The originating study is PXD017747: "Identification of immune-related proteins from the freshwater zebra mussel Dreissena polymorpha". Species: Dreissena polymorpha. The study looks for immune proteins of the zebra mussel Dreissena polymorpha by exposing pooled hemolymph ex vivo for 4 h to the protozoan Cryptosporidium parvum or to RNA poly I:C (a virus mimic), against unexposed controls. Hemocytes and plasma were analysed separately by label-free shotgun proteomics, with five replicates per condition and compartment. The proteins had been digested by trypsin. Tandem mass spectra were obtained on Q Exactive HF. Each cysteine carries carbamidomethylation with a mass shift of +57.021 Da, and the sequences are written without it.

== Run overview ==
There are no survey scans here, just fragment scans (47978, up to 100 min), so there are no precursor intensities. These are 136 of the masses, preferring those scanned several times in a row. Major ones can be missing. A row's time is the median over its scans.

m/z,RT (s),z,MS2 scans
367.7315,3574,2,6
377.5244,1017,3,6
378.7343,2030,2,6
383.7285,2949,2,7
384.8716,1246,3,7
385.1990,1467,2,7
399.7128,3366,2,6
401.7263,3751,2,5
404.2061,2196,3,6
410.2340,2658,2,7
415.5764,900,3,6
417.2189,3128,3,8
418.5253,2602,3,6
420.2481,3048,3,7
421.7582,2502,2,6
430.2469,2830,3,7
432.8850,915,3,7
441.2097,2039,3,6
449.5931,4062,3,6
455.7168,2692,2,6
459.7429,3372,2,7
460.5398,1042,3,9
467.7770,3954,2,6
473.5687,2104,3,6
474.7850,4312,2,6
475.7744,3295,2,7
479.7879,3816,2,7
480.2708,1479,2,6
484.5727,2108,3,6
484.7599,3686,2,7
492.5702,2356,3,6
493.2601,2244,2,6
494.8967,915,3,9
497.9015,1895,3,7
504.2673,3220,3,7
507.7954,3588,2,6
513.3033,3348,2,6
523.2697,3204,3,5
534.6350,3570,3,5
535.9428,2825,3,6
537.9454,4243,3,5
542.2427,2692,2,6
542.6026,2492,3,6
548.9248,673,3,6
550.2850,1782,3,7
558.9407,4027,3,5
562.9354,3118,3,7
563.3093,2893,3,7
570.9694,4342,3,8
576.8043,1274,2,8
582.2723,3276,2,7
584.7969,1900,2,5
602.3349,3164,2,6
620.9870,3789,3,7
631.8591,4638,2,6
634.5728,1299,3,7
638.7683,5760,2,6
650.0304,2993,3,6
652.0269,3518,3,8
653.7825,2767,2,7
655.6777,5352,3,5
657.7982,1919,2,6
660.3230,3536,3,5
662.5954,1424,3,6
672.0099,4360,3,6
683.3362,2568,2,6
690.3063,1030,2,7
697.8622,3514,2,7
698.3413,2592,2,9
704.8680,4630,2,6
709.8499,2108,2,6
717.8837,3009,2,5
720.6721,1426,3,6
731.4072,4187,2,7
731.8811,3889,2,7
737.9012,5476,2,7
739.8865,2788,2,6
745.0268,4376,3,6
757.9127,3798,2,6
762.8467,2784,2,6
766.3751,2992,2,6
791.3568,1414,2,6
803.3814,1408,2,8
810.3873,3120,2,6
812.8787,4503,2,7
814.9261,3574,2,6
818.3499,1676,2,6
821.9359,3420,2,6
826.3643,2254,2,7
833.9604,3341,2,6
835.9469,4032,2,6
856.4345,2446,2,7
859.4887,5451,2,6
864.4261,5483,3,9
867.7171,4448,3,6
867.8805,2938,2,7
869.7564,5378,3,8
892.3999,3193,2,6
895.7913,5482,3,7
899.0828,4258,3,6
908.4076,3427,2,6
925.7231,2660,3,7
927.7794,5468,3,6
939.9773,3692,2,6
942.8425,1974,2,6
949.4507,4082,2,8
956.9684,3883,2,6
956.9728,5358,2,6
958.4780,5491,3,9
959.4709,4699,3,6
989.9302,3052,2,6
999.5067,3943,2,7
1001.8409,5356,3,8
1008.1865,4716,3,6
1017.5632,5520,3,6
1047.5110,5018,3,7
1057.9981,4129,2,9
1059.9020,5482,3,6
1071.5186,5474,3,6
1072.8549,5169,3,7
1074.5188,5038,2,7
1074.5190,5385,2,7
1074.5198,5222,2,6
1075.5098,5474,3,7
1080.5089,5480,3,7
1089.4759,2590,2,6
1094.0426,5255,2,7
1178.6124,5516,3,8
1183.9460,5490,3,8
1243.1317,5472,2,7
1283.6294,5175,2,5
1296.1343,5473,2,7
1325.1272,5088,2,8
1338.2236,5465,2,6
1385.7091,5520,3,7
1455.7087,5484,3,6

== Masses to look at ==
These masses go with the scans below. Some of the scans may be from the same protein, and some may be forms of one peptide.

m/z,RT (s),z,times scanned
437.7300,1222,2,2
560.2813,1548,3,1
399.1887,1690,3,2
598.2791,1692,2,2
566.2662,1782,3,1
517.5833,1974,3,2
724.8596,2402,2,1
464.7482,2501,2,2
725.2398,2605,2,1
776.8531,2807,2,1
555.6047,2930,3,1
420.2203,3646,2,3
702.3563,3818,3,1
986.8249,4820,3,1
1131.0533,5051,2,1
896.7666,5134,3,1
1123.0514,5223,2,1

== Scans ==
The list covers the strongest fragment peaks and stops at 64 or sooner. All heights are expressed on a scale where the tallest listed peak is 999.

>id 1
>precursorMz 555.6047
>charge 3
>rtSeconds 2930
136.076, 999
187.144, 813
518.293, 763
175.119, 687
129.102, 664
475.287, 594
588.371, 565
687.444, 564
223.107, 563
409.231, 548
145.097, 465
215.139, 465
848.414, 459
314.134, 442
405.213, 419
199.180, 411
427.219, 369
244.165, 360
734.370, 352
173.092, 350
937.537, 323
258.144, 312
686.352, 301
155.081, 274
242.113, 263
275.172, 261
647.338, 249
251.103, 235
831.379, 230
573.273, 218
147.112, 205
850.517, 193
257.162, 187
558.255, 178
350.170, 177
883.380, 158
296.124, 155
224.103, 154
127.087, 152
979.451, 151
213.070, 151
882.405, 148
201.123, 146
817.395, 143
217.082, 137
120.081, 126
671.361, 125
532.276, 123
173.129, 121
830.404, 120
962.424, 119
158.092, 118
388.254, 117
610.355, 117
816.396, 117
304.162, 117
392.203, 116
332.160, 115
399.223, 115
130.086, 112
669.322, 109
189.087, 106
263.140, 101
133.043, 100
First choice: KMPSEIMNSELTER, secure
Annotated peaks: [(518.293, "y(4)"), (175.119, "y(1)"), (848.414, "y(7)"), (314.134, "int PSE"), (405.213, "y(3)"), (427.219, "int PSEI"), (734.370, "y(6)"), (686.352, "b(6)"), (647.338, "y(5)"), (831.379, "y(7)-NH3"), (573.273, "b(5)"), (296.124, "int PSE-H2O"), (979.451, "y(8)"), (817.395, "b(7)"), (830.404, "y(7)-H2O"), (962.424, "y(8)-NH3"), (158.092, "y(1)-NH3"), (304.162, "y(2)"), (669.322, "b(6)-NH3")]

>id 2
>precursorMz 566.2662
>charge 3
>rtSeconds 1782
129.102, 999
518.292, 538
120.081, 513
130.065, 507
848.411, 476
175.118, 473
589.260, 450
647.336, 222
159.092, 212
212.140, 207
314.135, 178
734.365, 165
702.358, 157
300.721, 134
Against scan 1, the neutral mass is about 31.98 Da heavier. Shared peaks include that scan's y(1), y(4), y(5), y(6) and y(7).
First choice: KM(ox)PSEIM(ox)NSELTER, secure
Annotated peaks: [(518.292, "y(4)"), (848.411, "y(7)"), (175.118, "y(1)"), (589.260, "b(5)"), (647.336, "y(5)"), (212.140, "b(2)-CH4SO"), (314.135, "int PSE"), (734.365, "y(6)")]

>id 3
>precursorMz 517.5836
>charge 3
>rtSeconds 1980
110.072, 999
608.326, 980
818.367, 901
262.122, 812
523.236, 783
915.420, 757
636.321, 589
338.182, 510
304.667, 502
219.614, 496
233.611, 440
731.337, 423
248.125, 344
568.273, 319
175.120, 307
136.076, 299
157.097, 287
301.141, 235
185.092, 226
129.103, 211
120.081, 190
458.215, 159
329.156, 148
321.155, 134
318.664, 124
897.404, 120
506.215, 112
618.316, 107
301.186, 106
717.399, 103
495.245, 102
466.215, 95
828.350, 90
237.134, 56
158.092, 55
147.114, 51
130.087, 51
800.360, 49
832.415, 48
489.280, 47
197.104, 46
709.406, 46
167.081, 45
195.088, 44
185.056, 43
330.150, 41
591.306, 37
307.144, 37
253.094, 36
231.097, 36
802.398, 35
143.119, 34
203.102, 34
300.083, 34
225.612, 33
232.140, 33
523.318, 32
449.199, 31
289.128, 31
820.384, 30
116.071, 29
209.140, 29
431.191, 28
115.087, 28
First choice: GRDHGLPSYTEYR, secure
Annotated peaks: [(110.072, "imm. H"), (608.326, "a(6)"), (818.367, "y(6)"), (262.122, "b(5)++"), (523.236, "b(5)"), (915.420, "y(7)"), (636.321, "b(6)"), (338.182, "y(2)"), (233.611, "b(4)++"), (731.337, "y(5)"), (568.273, "y(4)"), (175.120, "y(1)"), (136.076, "imm. Y"), (157.097, "int PS-CO"), (185.092, "int PS"), (458.215, "y(7)++"), (329.156, "b(3)"), (321.155, "y(2)-NH3"), (318.664, "b(6)++"), (897.404, "y(7)-H2O"), (506.215, "b(5)-NH3"), (618.316, "b(6)-H2O"), (495.245, "a(5)"), (466.215, "b(4)"), (158.092, "y(1)-NH3"), (800.360, "y(6)-H2O"), (197.104, "b(2)-NH3"), (167.081, "int PS-H2O"), (195.088, "int HG"), (253.094, "int DH"), (231.097, "int TE"), (802.398, "b(8)-H2O"), (203.102, "int TE-CO")]

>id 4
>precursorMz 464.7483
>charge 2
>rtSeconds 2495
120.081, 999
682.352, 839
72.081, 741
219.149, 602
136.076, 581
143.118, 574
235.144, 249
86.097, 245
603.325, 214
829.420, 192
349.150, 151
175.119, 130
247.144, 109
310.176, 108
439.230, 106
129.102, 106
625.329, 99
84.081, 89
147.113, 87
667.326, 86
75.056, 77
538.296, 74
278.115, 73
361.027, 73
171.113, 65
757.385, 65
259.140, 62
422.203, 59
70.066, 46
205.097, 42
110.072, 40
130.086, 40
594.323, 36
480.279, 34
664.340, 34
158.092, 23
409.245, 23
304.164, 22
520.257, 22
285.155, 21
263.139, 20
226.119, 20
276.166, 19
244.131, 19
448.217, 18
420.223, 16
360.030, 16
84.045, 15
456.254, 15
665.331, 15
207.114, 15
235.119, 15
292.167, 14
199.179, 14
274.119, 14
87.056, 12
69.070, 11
First choice: not identified

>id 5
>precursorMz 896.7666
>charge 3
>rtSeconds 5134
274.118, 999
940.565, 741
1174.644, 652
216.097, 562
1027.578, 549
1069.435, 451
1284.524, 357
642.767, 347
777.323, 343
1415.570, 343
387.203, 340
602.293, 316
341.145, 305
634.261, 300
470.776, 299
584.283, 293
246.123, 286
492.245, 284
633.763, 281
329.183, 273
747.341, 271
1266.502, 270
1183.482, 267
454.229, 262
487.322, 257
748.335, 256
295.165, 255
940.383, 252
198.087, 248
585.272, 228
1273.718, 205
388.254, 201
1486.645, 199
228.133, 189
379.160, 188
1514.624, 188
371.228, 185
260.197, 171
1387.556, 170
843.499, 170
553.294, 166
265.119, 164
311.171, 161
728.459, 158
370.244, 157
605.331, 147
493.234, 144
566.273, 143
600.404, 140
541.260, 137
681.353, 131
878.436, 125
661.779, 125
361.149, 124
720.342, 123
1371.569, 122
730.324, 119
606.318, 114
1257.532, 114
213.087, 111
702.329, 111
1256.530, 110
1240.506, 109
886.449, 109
First choice: DGDRFWYENTMVFSPDQLVQLK, secure
Annotated peaks: [(1174.644, "y(10)"), (216.097, "int NT"), (1027.578, "y(9)"), (1069.435, "b(8)"), (1284.524, "b(10)"), (642.767, "b(10)++"), (777.323, "b(6)"), (1415.570, "b(11)"), (341.145, "int PDQ"), (634.261, "b(10)-NH3++"), (470.776, "y(8)++"), (633.763, "b(10)-H2O++"), (1266.502, "b(10)-H2O"), (1183.482, "b(9)"), (454.229, "int PDQL"), (487.322, "y(4)"), (940.383, "b(7)"), (198.087, "int NT-H2O"), (1273.718, "y(11)"), (388.254, "y(3)"), (1486.645, "a(12)"), (228.133, "int VQ"), (1514.624, "b(12)"), (371.228, "y(3)-NH3"), (260.197, "y(2)"), (843.499, "y(7)"), (553.294, "int PDQLV"), (728.459, "y(6)"), (370.244, "y(3)-H2O"), (600.404, "y(5)"), (681.353, "int PDQLVQ"), (1257.532, "a(10) M+1"), (213.087, "int PD"), (1256.530, "a(10)")]

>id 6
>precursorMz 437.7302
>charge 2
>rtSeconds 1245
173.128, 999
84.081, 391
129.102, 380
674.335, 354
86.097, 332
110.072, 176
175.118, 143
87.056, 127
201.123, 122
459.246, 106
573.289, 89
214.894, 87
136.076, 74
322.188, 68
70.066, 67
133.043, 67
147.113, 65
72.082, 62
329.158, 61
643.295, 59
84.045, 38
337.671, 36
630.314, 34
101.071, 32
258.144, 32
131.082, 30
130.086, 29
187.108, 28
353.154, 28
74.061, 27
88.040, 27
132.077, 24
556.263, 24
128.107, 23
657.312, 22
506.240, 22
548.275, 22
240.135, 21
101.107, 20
First choice: SITNHFR, secure
Annotated peaks: [(173.128, "a(2)"), (674.335, "y(5)"), (86.097, "imm. L/I"), (110.072, "imm. H"), (175.118, "y(1)"), (87.056, "imm. N"), (201.123, "b(2)"), (459.246, "y(3)"), (573.289, "y(4)"), (322.188, "y(2)"), (329.158, "y(5)-NH3++"), (337.671, "y(5)++"), (353.154, "int TNH"), (74.061, "imm. T"), (556.263, "y(4)-NH3"), (657.312, "y(5)-NH3")]

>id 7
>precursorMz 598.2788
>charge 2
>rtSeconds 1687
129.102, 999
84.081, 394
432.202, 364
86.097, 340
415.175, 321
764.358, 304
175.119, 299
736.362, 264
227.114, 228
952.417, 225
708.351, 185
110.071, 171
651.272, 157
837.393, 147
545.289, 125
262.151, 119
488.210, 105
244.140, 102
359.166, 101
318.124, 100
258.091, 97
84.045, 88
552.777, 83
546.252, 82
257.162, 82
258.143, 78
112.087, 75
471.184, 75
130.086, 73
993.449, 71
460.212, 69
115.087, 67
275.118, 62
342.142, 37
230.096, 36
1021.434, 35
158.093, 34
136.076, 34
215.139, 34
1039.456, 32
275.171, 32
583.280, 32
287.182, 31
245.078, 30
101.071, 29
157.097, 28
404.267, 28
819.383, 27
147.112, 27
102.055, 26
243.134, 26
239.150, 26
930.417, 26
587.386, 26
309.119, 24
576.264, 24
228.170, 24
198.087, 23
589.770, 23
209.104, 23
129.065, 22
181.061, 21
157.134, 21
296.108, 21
First choice: SRDEYLPCR, secure
Annotated peaks: [(432.202, "y(3)"), (86.097, "imm. L/I"), (415.175, "y(3)-NH3"), (764.358, "b(6)"), (175.119, "y(1)"), (736.362, "a(6)"), (227.114, "b(2)-NH3"), (952.417, "y(7)"), (708.351, "y(5)"), (651.272, "b(5)"), (837.393, "y(6)"), (545.289, "y(4)"), (488.210, "b(4)"), (244.140, "b(2)"), (359.166, "b(3)"), (318.124, "y(2)-NH3"), (258.091, "int PC"), (84.045, "imm. E-H2O"), (546.252, "y(8)-NH3++"), (112.087, "imm. R-NH3"), (471.184, "b(4)-NH3"), (993.449, "a(8)"), (460.212, "a(4)"), (342.142, "b(3)-NH3"), (230.096, "int PC-CO"), (1021.434, "b(8)"), (158.093, "y(1)-NH3"), (136.076, "imm. Y"), (245.078, "int DE"), (819.383, "y(6)-H2O"), (102.055, "imm. E"), (589.770, "p-NH3++")]

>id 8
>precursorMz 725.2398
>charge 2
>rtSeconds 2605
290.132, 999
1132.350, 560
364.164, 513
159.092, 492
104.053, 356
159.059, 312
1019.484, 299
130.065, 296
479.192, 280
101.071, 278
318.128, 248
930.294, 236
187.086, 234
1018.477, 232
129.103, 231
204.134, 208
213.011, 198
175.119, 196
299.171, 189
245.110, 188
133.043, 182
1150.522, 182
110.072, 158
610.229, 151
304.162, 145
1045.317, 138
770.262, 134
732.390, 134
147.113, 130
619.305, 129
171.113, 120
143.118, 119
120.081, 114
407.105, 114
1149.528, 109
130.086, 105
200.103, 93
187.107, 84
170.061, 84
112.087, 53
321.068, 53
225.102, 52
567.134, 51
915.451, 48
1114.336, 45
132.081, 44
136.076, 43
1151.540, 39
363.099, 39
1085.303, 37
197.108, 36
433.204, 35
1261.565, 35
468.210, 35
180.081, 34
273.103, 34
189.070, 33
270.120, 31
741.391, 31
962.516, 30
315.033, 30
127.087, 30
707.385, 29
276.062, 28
First choice: MWSDCCMDCGK, secure
Annotated peaks: [(290.132, "a(2)"), (1132.350, "y(9)"), (364.164, "y(3)"), (159.092, "imm. W"), (104.053, "imm. M"), (479.192, "y(4)"), (318.128, "b(2)"), (930.294, "y(7)"), (129.103, "y(1)-H2O"), (204.134, "y(2)"), (133.043, "imm. C(cam)"), (610.229, "y(5)"), (1045.317, "y(8)"), (770.262, "y(6)"), (147.113, "y(1)"), (407.105, "int CMD"), (130.086, "y(1)-NH3"), (187.107, "y(2)-NH3"), (321.068, "int CC"), (567.134, "int DCCM"), (1114.336, "y(9)-H2O"), (363.099, "int SDC")]
Further peaks fit a co-eluting peptide: VAQMGNDLSVEER, charge 2, m/z 724.34; its peaks: b(2) 171.113, y(1) 175.119, b(3) 299.171, y(2) 304.162, y(3) 433.204, y(5) 619.305, y(6) 732.390, y(9) 1018.477

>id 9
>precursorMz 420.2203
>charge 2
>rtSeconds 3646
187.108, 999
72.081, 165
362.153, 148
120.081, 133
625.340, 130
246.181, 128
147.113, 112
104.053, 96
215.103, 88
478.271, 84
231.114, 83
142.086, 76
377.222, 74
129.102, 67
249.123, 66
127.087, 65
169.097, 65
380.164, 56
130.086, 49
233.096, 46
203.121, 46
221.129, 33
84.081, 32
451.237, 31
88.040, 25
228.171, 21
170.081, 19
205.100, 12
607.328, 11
First choice: DVFTMVK, secure
Annotated peaks: [(187.108, "a(2)"), (72.081, "imm. V"), (362.153, "int FTM-H2O"), (120.081, "imm. F"), (625.340, "y(5)"), (246.181, "y(2)"), (147.113, "y(1)"), (104.053, "imm. M"), (215.103, "b(2)"), (478.271, "y(4)"), (231.114, "int FT-H2O"), (377.222, "y(3)"), (129.102, "y(1)-H2O"), (249.123, "int FT"), (380.164, "int FTM"), (130.086, "y(1)-NH3"), (233.096, "int TM"), (221.129, "int FT-CO"), (84.081, "imm. K-NH3"), (88.040, "a(1)"), (228.171, "y(2)-H2O"), (205.100, "int TM-CO"), (607.328, "y(5)-H2O")]

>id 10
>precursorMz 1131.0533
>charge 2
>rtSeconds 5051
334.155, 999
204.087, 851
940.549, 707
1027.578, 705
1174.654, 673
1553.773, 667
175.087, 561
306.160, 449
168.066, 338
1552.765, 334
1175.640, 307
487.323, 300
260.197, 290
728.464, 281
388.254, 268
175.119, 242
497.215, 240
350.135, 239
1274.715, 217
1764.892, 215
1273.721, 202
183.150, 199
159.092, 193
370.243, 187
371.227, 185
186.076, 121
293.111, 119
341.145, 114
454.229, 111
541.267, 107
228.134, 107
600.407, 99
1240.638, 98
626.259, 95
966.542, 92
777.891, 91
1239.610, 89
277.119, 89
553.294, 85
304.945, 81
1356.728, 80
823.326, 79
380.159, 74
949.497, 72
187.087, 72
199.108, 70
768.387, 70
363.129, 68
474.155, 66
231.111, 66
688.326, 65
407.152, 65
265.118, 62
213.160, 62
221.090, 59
Compared with scan 5, the neutral mass is about 427.19 Da lighter. The peaks in common include that scan's y(2), y(3), y(4), y(5), y(6), y(9), y(10) and y(11).
First choice: FWYENTM(ox)VFSPDQLVQLK, secure
Annotated peaks: [(334.155, "b(2)"), (940.549, "y(8)"), (1027.578, "y(9)"), (1174.654, "y(10)"), (306.160, "a(2)"), (487.323, "y(4)"), (260.197, "y(2)"), (728.464, "y(6)"), (388.254, "y(3)"), (497.215, "b(3)"), (1274.715, "y(11) M+1"), (1764.892, "y(15)"), (1273.721, "y(11)"), (159.092, "imm. W"), (370.243, "y(3)-H2O"), (371.227, "y(3)-NH3"), (293.111, "int YE"), (341.145, "int PDQ"), (454.229, "int PDQL"), (228.134, "int VQ"), (600.407, "y(5)"), (626.259, "b(4)"), (553.294, "int PDQLV"), (265.118, "int YE-CO"), (213.160, "int LV")]

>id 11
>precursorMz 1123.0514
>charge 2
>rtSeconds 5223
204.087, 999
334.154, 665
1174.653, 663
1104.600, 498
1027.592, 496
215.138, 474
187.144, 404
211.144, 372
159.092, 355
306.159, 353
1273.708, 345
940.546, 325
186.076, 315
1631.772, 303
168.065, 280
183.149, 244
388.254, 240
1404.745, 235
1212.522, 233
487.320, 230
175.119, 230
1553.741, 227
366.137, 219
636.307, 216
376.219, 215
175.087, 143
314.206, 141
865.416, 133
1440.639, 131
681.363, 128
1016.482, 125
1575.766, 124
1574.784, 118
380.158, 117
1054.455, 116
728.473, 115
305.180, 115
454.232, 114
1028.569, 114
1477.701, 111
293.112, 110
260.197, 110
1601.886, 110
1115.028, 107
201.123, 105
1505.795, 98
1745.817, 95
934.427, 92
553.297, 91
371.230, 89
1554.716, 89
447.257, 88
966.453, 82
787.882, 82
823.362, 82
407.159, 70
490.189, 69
Relative to scan 10, the neutral mass is about 16.00 Da lighter. Recurring here: scan 10's y(2), y(3), y(4), y(6), y(8), y(9), y(10) and y(11).
First choice: FWYENTMVFSPDQLVQLK, secure
Annotated peaks: [(334.154, "b(2)"), (1174.653, "y(10)"), (1027.592, "y(9)"), (159.092, "imm. W"), (306.159, "a(2)"), (1273.708, "y(11)"), (940.546, "y(8)"), (388.254, "y(3)"), (1404.745, "y(12)"), (487.320, "y(4)"), (1054.455, "b(8)-NH3"), (728.473, "y(6)"), (260.197, "y(2)"), (1505.795, "y(13)"), (553.297, "int PDQLV"), (371.230, "y(3)-NH3")]

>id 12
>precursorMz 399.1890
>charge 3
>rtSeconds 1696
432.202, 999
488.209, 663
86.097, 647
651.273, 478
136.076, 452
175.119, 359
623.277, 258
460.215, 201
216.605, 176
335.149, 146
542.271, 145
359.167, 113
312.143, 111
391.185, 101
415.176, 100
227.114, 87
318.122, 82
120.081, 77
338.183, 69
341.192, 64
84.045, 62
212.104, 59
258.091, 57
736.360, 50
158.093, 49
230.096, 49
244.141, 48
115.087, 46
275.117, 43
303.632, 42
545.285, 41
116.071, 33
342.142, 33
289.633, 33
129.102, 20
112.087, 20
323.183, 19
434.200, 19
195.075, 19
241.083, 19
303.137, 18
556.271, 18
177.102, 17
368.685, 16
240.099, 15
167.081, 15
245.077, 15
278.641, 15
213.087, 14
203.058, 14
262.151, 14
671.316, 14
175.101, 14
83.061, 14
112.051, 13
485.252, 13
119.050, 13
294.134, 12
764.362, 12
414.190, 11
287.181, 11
Same neutral mass as scan 7, at another charge and at about the same time. Recurring here: scan 7's b(2), b(3), b(4), b(5), b(6), y(1), y(3) and y(4).
First choice: SRDEYLPCR, secure
Annotated peaks: [(432.202, "y(3)"), (488.209, "b(4)"), (86.097, "imm. L/I"), (651.273, "b(5)"), (136.076, "imm. Y"), (175.119, "y(1)"), (623.277, "a(5)"), (460.215, "a(4)"), (216.605, "y(3)++"), (335.149, "y(2)"), (359.167, "b(3)"), (415.176, "y(3)-NH3"), (227.114, "b(2)-NH3"), (318.122, "y(2)-NH3"), (84.045, "imm. E-H2O"), (258.091, "int PC"), (736.360, "a(6)"), (158.093, "y(1)-NH3"), (230.096, "int PC-CO"), (244.141, "b(2)"), (545.285, "y(4)"), (342.142, "b(3)-NH3"), (112.087, "imm. R-NH3"), (245.077, "int DE"), (764.362, "b(6)"), (414.190, "y(3)-H2O")]

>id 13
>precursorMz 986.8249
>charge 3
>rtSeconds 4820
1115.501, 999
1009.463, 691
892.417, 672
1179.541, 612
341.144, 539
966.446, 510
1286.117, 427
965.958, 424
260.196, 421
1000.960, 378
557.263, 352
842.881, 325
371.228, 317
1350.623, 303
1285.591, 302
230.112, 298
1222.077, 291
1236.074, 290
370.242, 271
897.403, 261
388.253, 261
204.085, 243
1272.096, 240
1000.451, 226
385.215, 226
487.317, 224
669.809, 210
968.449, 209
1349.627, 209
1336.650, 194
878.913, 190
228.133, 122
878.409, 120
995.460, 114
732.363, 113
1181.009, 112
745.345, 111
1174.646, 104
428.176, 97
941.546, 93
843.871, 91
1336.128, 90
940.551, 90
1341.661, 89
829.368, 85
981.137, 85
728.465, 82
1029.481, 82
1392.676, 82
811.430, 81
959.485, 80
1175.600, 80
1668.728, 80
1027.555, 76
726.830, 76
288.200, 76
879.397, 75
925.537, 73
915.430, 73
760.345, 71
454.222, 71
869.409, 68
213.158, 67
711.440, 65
First choice: LRDGDRFWYENTMVFSPDQLVQLK as its M+1 isotope, secure
Annotated peaks: [(1115.501, "b(18)++"), (1009.463, "b(16)++"), (892.417, "b(14)++"), (1179.541, "b(19)++"), (341.144, "int PDQ"), (965.958, "b(15)++"), (260.196, "y(2)"), (1000.960, "b(16)-NH3++"), (557.263, "b(5)"), (842.881, "b(13)++"), (371.228, "y(3)-NH3"), (1285.591, "b(21)++"), (1236.074, "b(20)++"), (370.242, "y(3)-H2O"), (388.253, "y(3)"), (1000.451, "b(16)-H2O++"), (385.215, "b(3)"), (487.317, "y(4)"), (669.809, "b(10)++"), (1349.627, "b(22)++"), (228.133, "int VQ"), (1174.646, "y(10)"), (428.176, "int SPDQ"), (941.546, "y(8) M+1"), (1336.128, "y(22)-NH3++"), (940.551, "y(8)"), (728.465, "y(6)"), (1029.481, "b(8)-NH3"), (726.830, "b(11)++"), (213.158, "int LV"), (711.440, "y(6)-NH3")]

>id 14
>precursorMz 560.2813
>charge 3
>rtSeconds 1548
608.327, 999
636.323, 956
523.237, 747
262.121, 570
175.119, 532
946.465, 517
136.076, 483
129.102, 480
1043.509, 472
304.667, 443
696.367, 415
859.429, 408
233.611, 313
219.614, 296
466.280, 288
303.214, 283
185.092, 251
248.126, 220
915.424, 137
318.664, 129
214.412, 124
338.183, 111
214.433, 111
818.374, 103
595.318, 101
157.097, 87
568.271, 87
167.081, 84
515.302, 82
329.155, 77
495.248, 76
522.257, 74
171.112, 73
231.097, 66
Compared with scan 3, this peptide measures about 128.09 Da heavier. Shared peaks include that scan's b(3), b(4)++, b(5), b(5)++, b(6) and b(6)++. Moved by the same mass: scan 3's y(1) to 303.214 (y(2) here), y(2) to 466.280 (y(3) here), y(4) to 696.367 (y(5) here), y(5) to 859.429 (y(6) here), y(6) to 946.465 (y(7) here).
First choice: GRDHGLPSYTEYRK, secure
Annotated peaks: [(608.327, "a(6)"), (636.323, "b(6)"), (523.237, "b(5)"), (262.121, "b(5)++"), (946.465, "y(7)"), (136.076, "imm. Y"), (129.102, "y(1)-H2O"), (1043.509, "y(8)"), (696.367, "y(5)"), (859.429, "y(6)"), (233.611, "b(4)++"), (466.280, "y(3)"), (303.214, "y(2)"), (185.092, "int PS"), (318.664, "b(6)++"), (595.318, "y(4)"), (157.097, "int PS-CO"), (167.081, "int PS-H2O"), (329.155, "b(3)"), (522.257, "y(8)++"), (171.112, "int GL"), (231.097, "int TE")]

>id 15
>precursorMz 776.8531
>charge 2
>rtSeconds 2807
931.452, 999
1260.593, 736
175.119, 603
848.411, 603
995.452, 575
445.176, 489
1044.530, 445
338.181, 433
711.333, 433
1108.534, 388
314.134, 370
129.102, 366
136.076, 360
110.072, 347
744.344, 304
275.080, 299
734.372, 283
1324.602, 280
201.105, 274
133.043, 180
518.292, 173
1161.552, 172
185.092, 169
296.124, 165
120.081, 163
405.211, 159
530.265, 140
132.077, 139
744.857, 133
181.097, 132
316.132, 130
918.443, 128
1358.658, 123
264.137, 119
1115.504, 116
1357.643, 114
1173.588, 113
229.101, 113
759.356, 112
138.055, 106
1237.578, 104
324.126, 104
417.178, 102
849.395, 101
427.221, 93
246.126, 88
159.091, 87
Compared with scan 2, this peptide measures about 144.09 Da lighter. Shared peaks include scan 2's y(1), y(4), y(6) and y(7). Moved by the same mass: that scan's b(5) to 445.176 (b(4) here).
First choice: MPSEIM(ox)NSELTER, secure
Annotated peaks: [(931.452, "y(8)-CH4SO"), (175.119, "y(1)"), (848.411, "y(7)"), (995.452, "y(8)"), (445.176, "b(4)"), (1044.530, "y(9)-CH4SO"), (711.333, "y(12)++"), (1108.534, "y(9)"), (314.134, "int PSE"), (734.372, "y(6)"), (1324.602, "y(11)"), (201.105, "a(2)"), (518.292, "y(4)"), (296.124, "int PSE-H2O"), (405.211, "y(3)"), (744.857, "p-CH4SO++"), (316.132, "b(3)"), (229.101, "b(2)"), (1237.578, "y(10)"), (417.178, "a(4)"), (427.221, "int PSEI")]

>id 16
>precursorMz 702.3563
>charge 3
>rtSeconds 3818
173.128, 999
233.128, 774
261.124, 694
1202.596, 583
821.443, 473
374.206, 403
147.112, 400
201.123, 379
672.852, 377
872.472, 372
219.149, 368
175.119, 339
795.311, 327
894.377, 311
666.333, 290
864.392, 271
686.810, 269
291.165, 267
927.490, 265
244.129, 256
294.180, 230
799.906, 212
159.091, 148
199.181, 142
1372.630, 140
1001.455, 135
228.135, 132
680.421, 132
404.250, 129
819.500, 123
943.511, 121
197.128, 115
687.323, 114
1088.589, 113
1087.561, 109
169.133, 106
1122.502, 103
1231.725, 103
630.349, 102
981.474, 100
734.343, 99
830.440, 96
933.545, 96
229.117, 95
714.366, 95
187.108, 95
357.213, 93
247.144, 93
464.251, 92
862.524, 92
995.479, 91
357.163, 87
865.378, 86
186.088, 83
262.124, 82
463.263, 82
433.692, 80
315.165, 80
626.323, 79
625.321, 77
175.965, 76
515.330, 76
First choice: FVPYLISGVQHGCQDIGSK, probable
Annotated peaks: [(147.112, "y(1)"), (219.149, "a(2)"), (864.392, "y(8)"), (686.810, "y(13)++"), (291.165, "y(3)"), (799.906, "y(15)++"), (1372.630, "y(13)"), (1001.455, "y(9)"), (404.250, "y(4)"), (1087.561, "b(10)-NH3"), (734.343, "y(14)-H2O++"), (247.144, "b(2)"), (315.165, "y(6)-H2O++")]
Further peaks fit a co-eluting peptide: SDFRCEVVECPVYDSLK, charge 3, m/z 701.66; its peaks: y(5) 625.321, b(6) 795.311, y(7) 821.443, b(7) 894.377, y(8) 981.474

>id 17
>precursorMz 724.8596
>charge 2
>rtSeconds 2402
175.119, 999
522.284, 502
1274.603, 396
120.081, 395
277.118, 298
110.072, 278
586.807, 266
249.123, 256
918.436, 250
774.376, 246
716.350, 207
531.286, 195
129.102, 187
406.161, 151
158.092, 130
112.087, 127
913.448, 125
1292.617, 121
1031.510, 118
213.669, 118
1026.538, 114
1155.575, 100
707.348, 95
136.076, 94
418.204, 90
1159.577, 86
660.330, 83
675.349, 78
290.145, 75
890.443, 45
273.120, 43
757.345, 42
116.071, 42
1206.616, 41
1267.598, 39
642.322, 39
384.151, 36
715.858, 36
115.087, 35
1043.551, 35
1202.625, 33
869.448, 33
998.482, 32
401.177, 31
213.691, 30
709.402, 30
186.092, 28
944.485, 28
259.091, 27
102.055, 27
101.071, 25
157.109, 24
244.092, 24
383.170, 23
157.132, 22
First choice: FEELRNEIQDR, secure
Annotated peaks: [(175.119, "y(1)"), (522.284, "y(8)++"), (1274.603, "b(10)"), (120.081, "imm. F"), (277.118, "b(2)"), (586.807, "y(9)++"), (249.123, "a(2)"), (918.436, "b(7)"), (774.376, "y(6)"), (716.350, "p-NH3++"), (531.286, "y(4)"), (406.161, "b(3)"), (158.092, "y(1)-NH3"), (112.087, "imm. R-NH3"), (913.448, "y(7)-NH3"), (1031.510, "b(8)"), (1026.538, "y(8)-NH3"), (1155.575, "y(9)-NH3"), (418.204, "y(3)"), (1159.577, "b(9)"), (660.330, "y(5)"), (675.349, "b(5)"), (290.145, "y(2)"), (273.120, "y(2)-NH3"), (757.345, "y(6)-NH3"), (642.322, "y(5)-H2O"), (715.858, "p-H2O++"), (1043.551, "y(8)"), (401.177, "y(3)-NH3"), (259.091, "int EE"), (102.055, "imm. E"), (101.071, "imm. Q"), (157.109, "y(1)-H2O"), (244.092, "int NE")]

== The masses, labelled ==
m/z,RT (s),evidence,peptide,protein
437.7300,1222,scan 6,SITNHFR,Peroxidasin (A0A9D4CW58)
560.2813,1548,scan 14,GRDHGLPSYTEYRK,Peroxidasin (A0A9D4CW58)
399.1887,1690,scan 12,SRDEYLPCR,Peroxidasin (A0A9D4CW58)
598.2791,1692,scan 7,SRDEYLPCR,Peroxidasin (A0A9D4CW58)
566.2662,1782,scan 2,KM(ox)PSEIM(ox)NSELTER,Peroxidasin (A0A9D4CW58)
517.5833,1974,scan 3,GRDHGLPSYTEYR,Peroxidasin (A0A9D4CW58)
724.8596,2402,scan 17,FEELRNEIQDR,Peroxidasin (A0A9D4CW58)
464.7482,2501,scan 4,no label,-
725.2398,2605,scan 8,MWSDCCMDCGK,Peroxidasin (A0A9D4CW58)
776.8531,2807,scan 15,MPSEIM(ox)NSELTER,Peroxidasin (A0A9D4CW58)
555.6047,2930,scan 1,KMPSEIMNSELTER,Peroxidasin (A0A9D4CW58)
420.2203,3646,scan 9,DVFTMVK,Peroxidasin (A0A9D4CW58)
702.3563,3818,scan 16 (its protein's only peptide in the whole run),FVPYLISGVQHGCQDIGSK,IMP dehydrogenase/GMP reductase domain-containing protein (A0A9D4GLV9) (rests on one peptide)
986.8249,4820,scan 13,LRDGDRFWYENTMVFSPDQLVQLK as its M+1 isotope,Peroxidasin (A0A9D4CW58)
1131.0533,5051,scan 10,FWYENTM(ox)VFSPDQLVQLK,Peroxidasin (A0A9D4CW58)
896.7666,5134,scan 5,DGDRFWYENTMVFSPDQLVQLK,Peroxidasin (A0A9D4CW58)
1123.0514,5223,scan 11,FWYENTMVFSPDQLVQLK,Peroxidasin (A0A9D4CW58)

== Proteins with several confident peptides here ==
- Scans 1, 2, 3, 5, 6, 7, 8, 9, 10, 11, 12, 13, 14, 15 and 17: 12 peptides of Peroxidasin (DPMN_039541, A0A9D4CW58). These scans cover residues 675-688, 708-721, 731-741, 789-812, 833-848, 857-867 and 873-879 of its 1017 residues.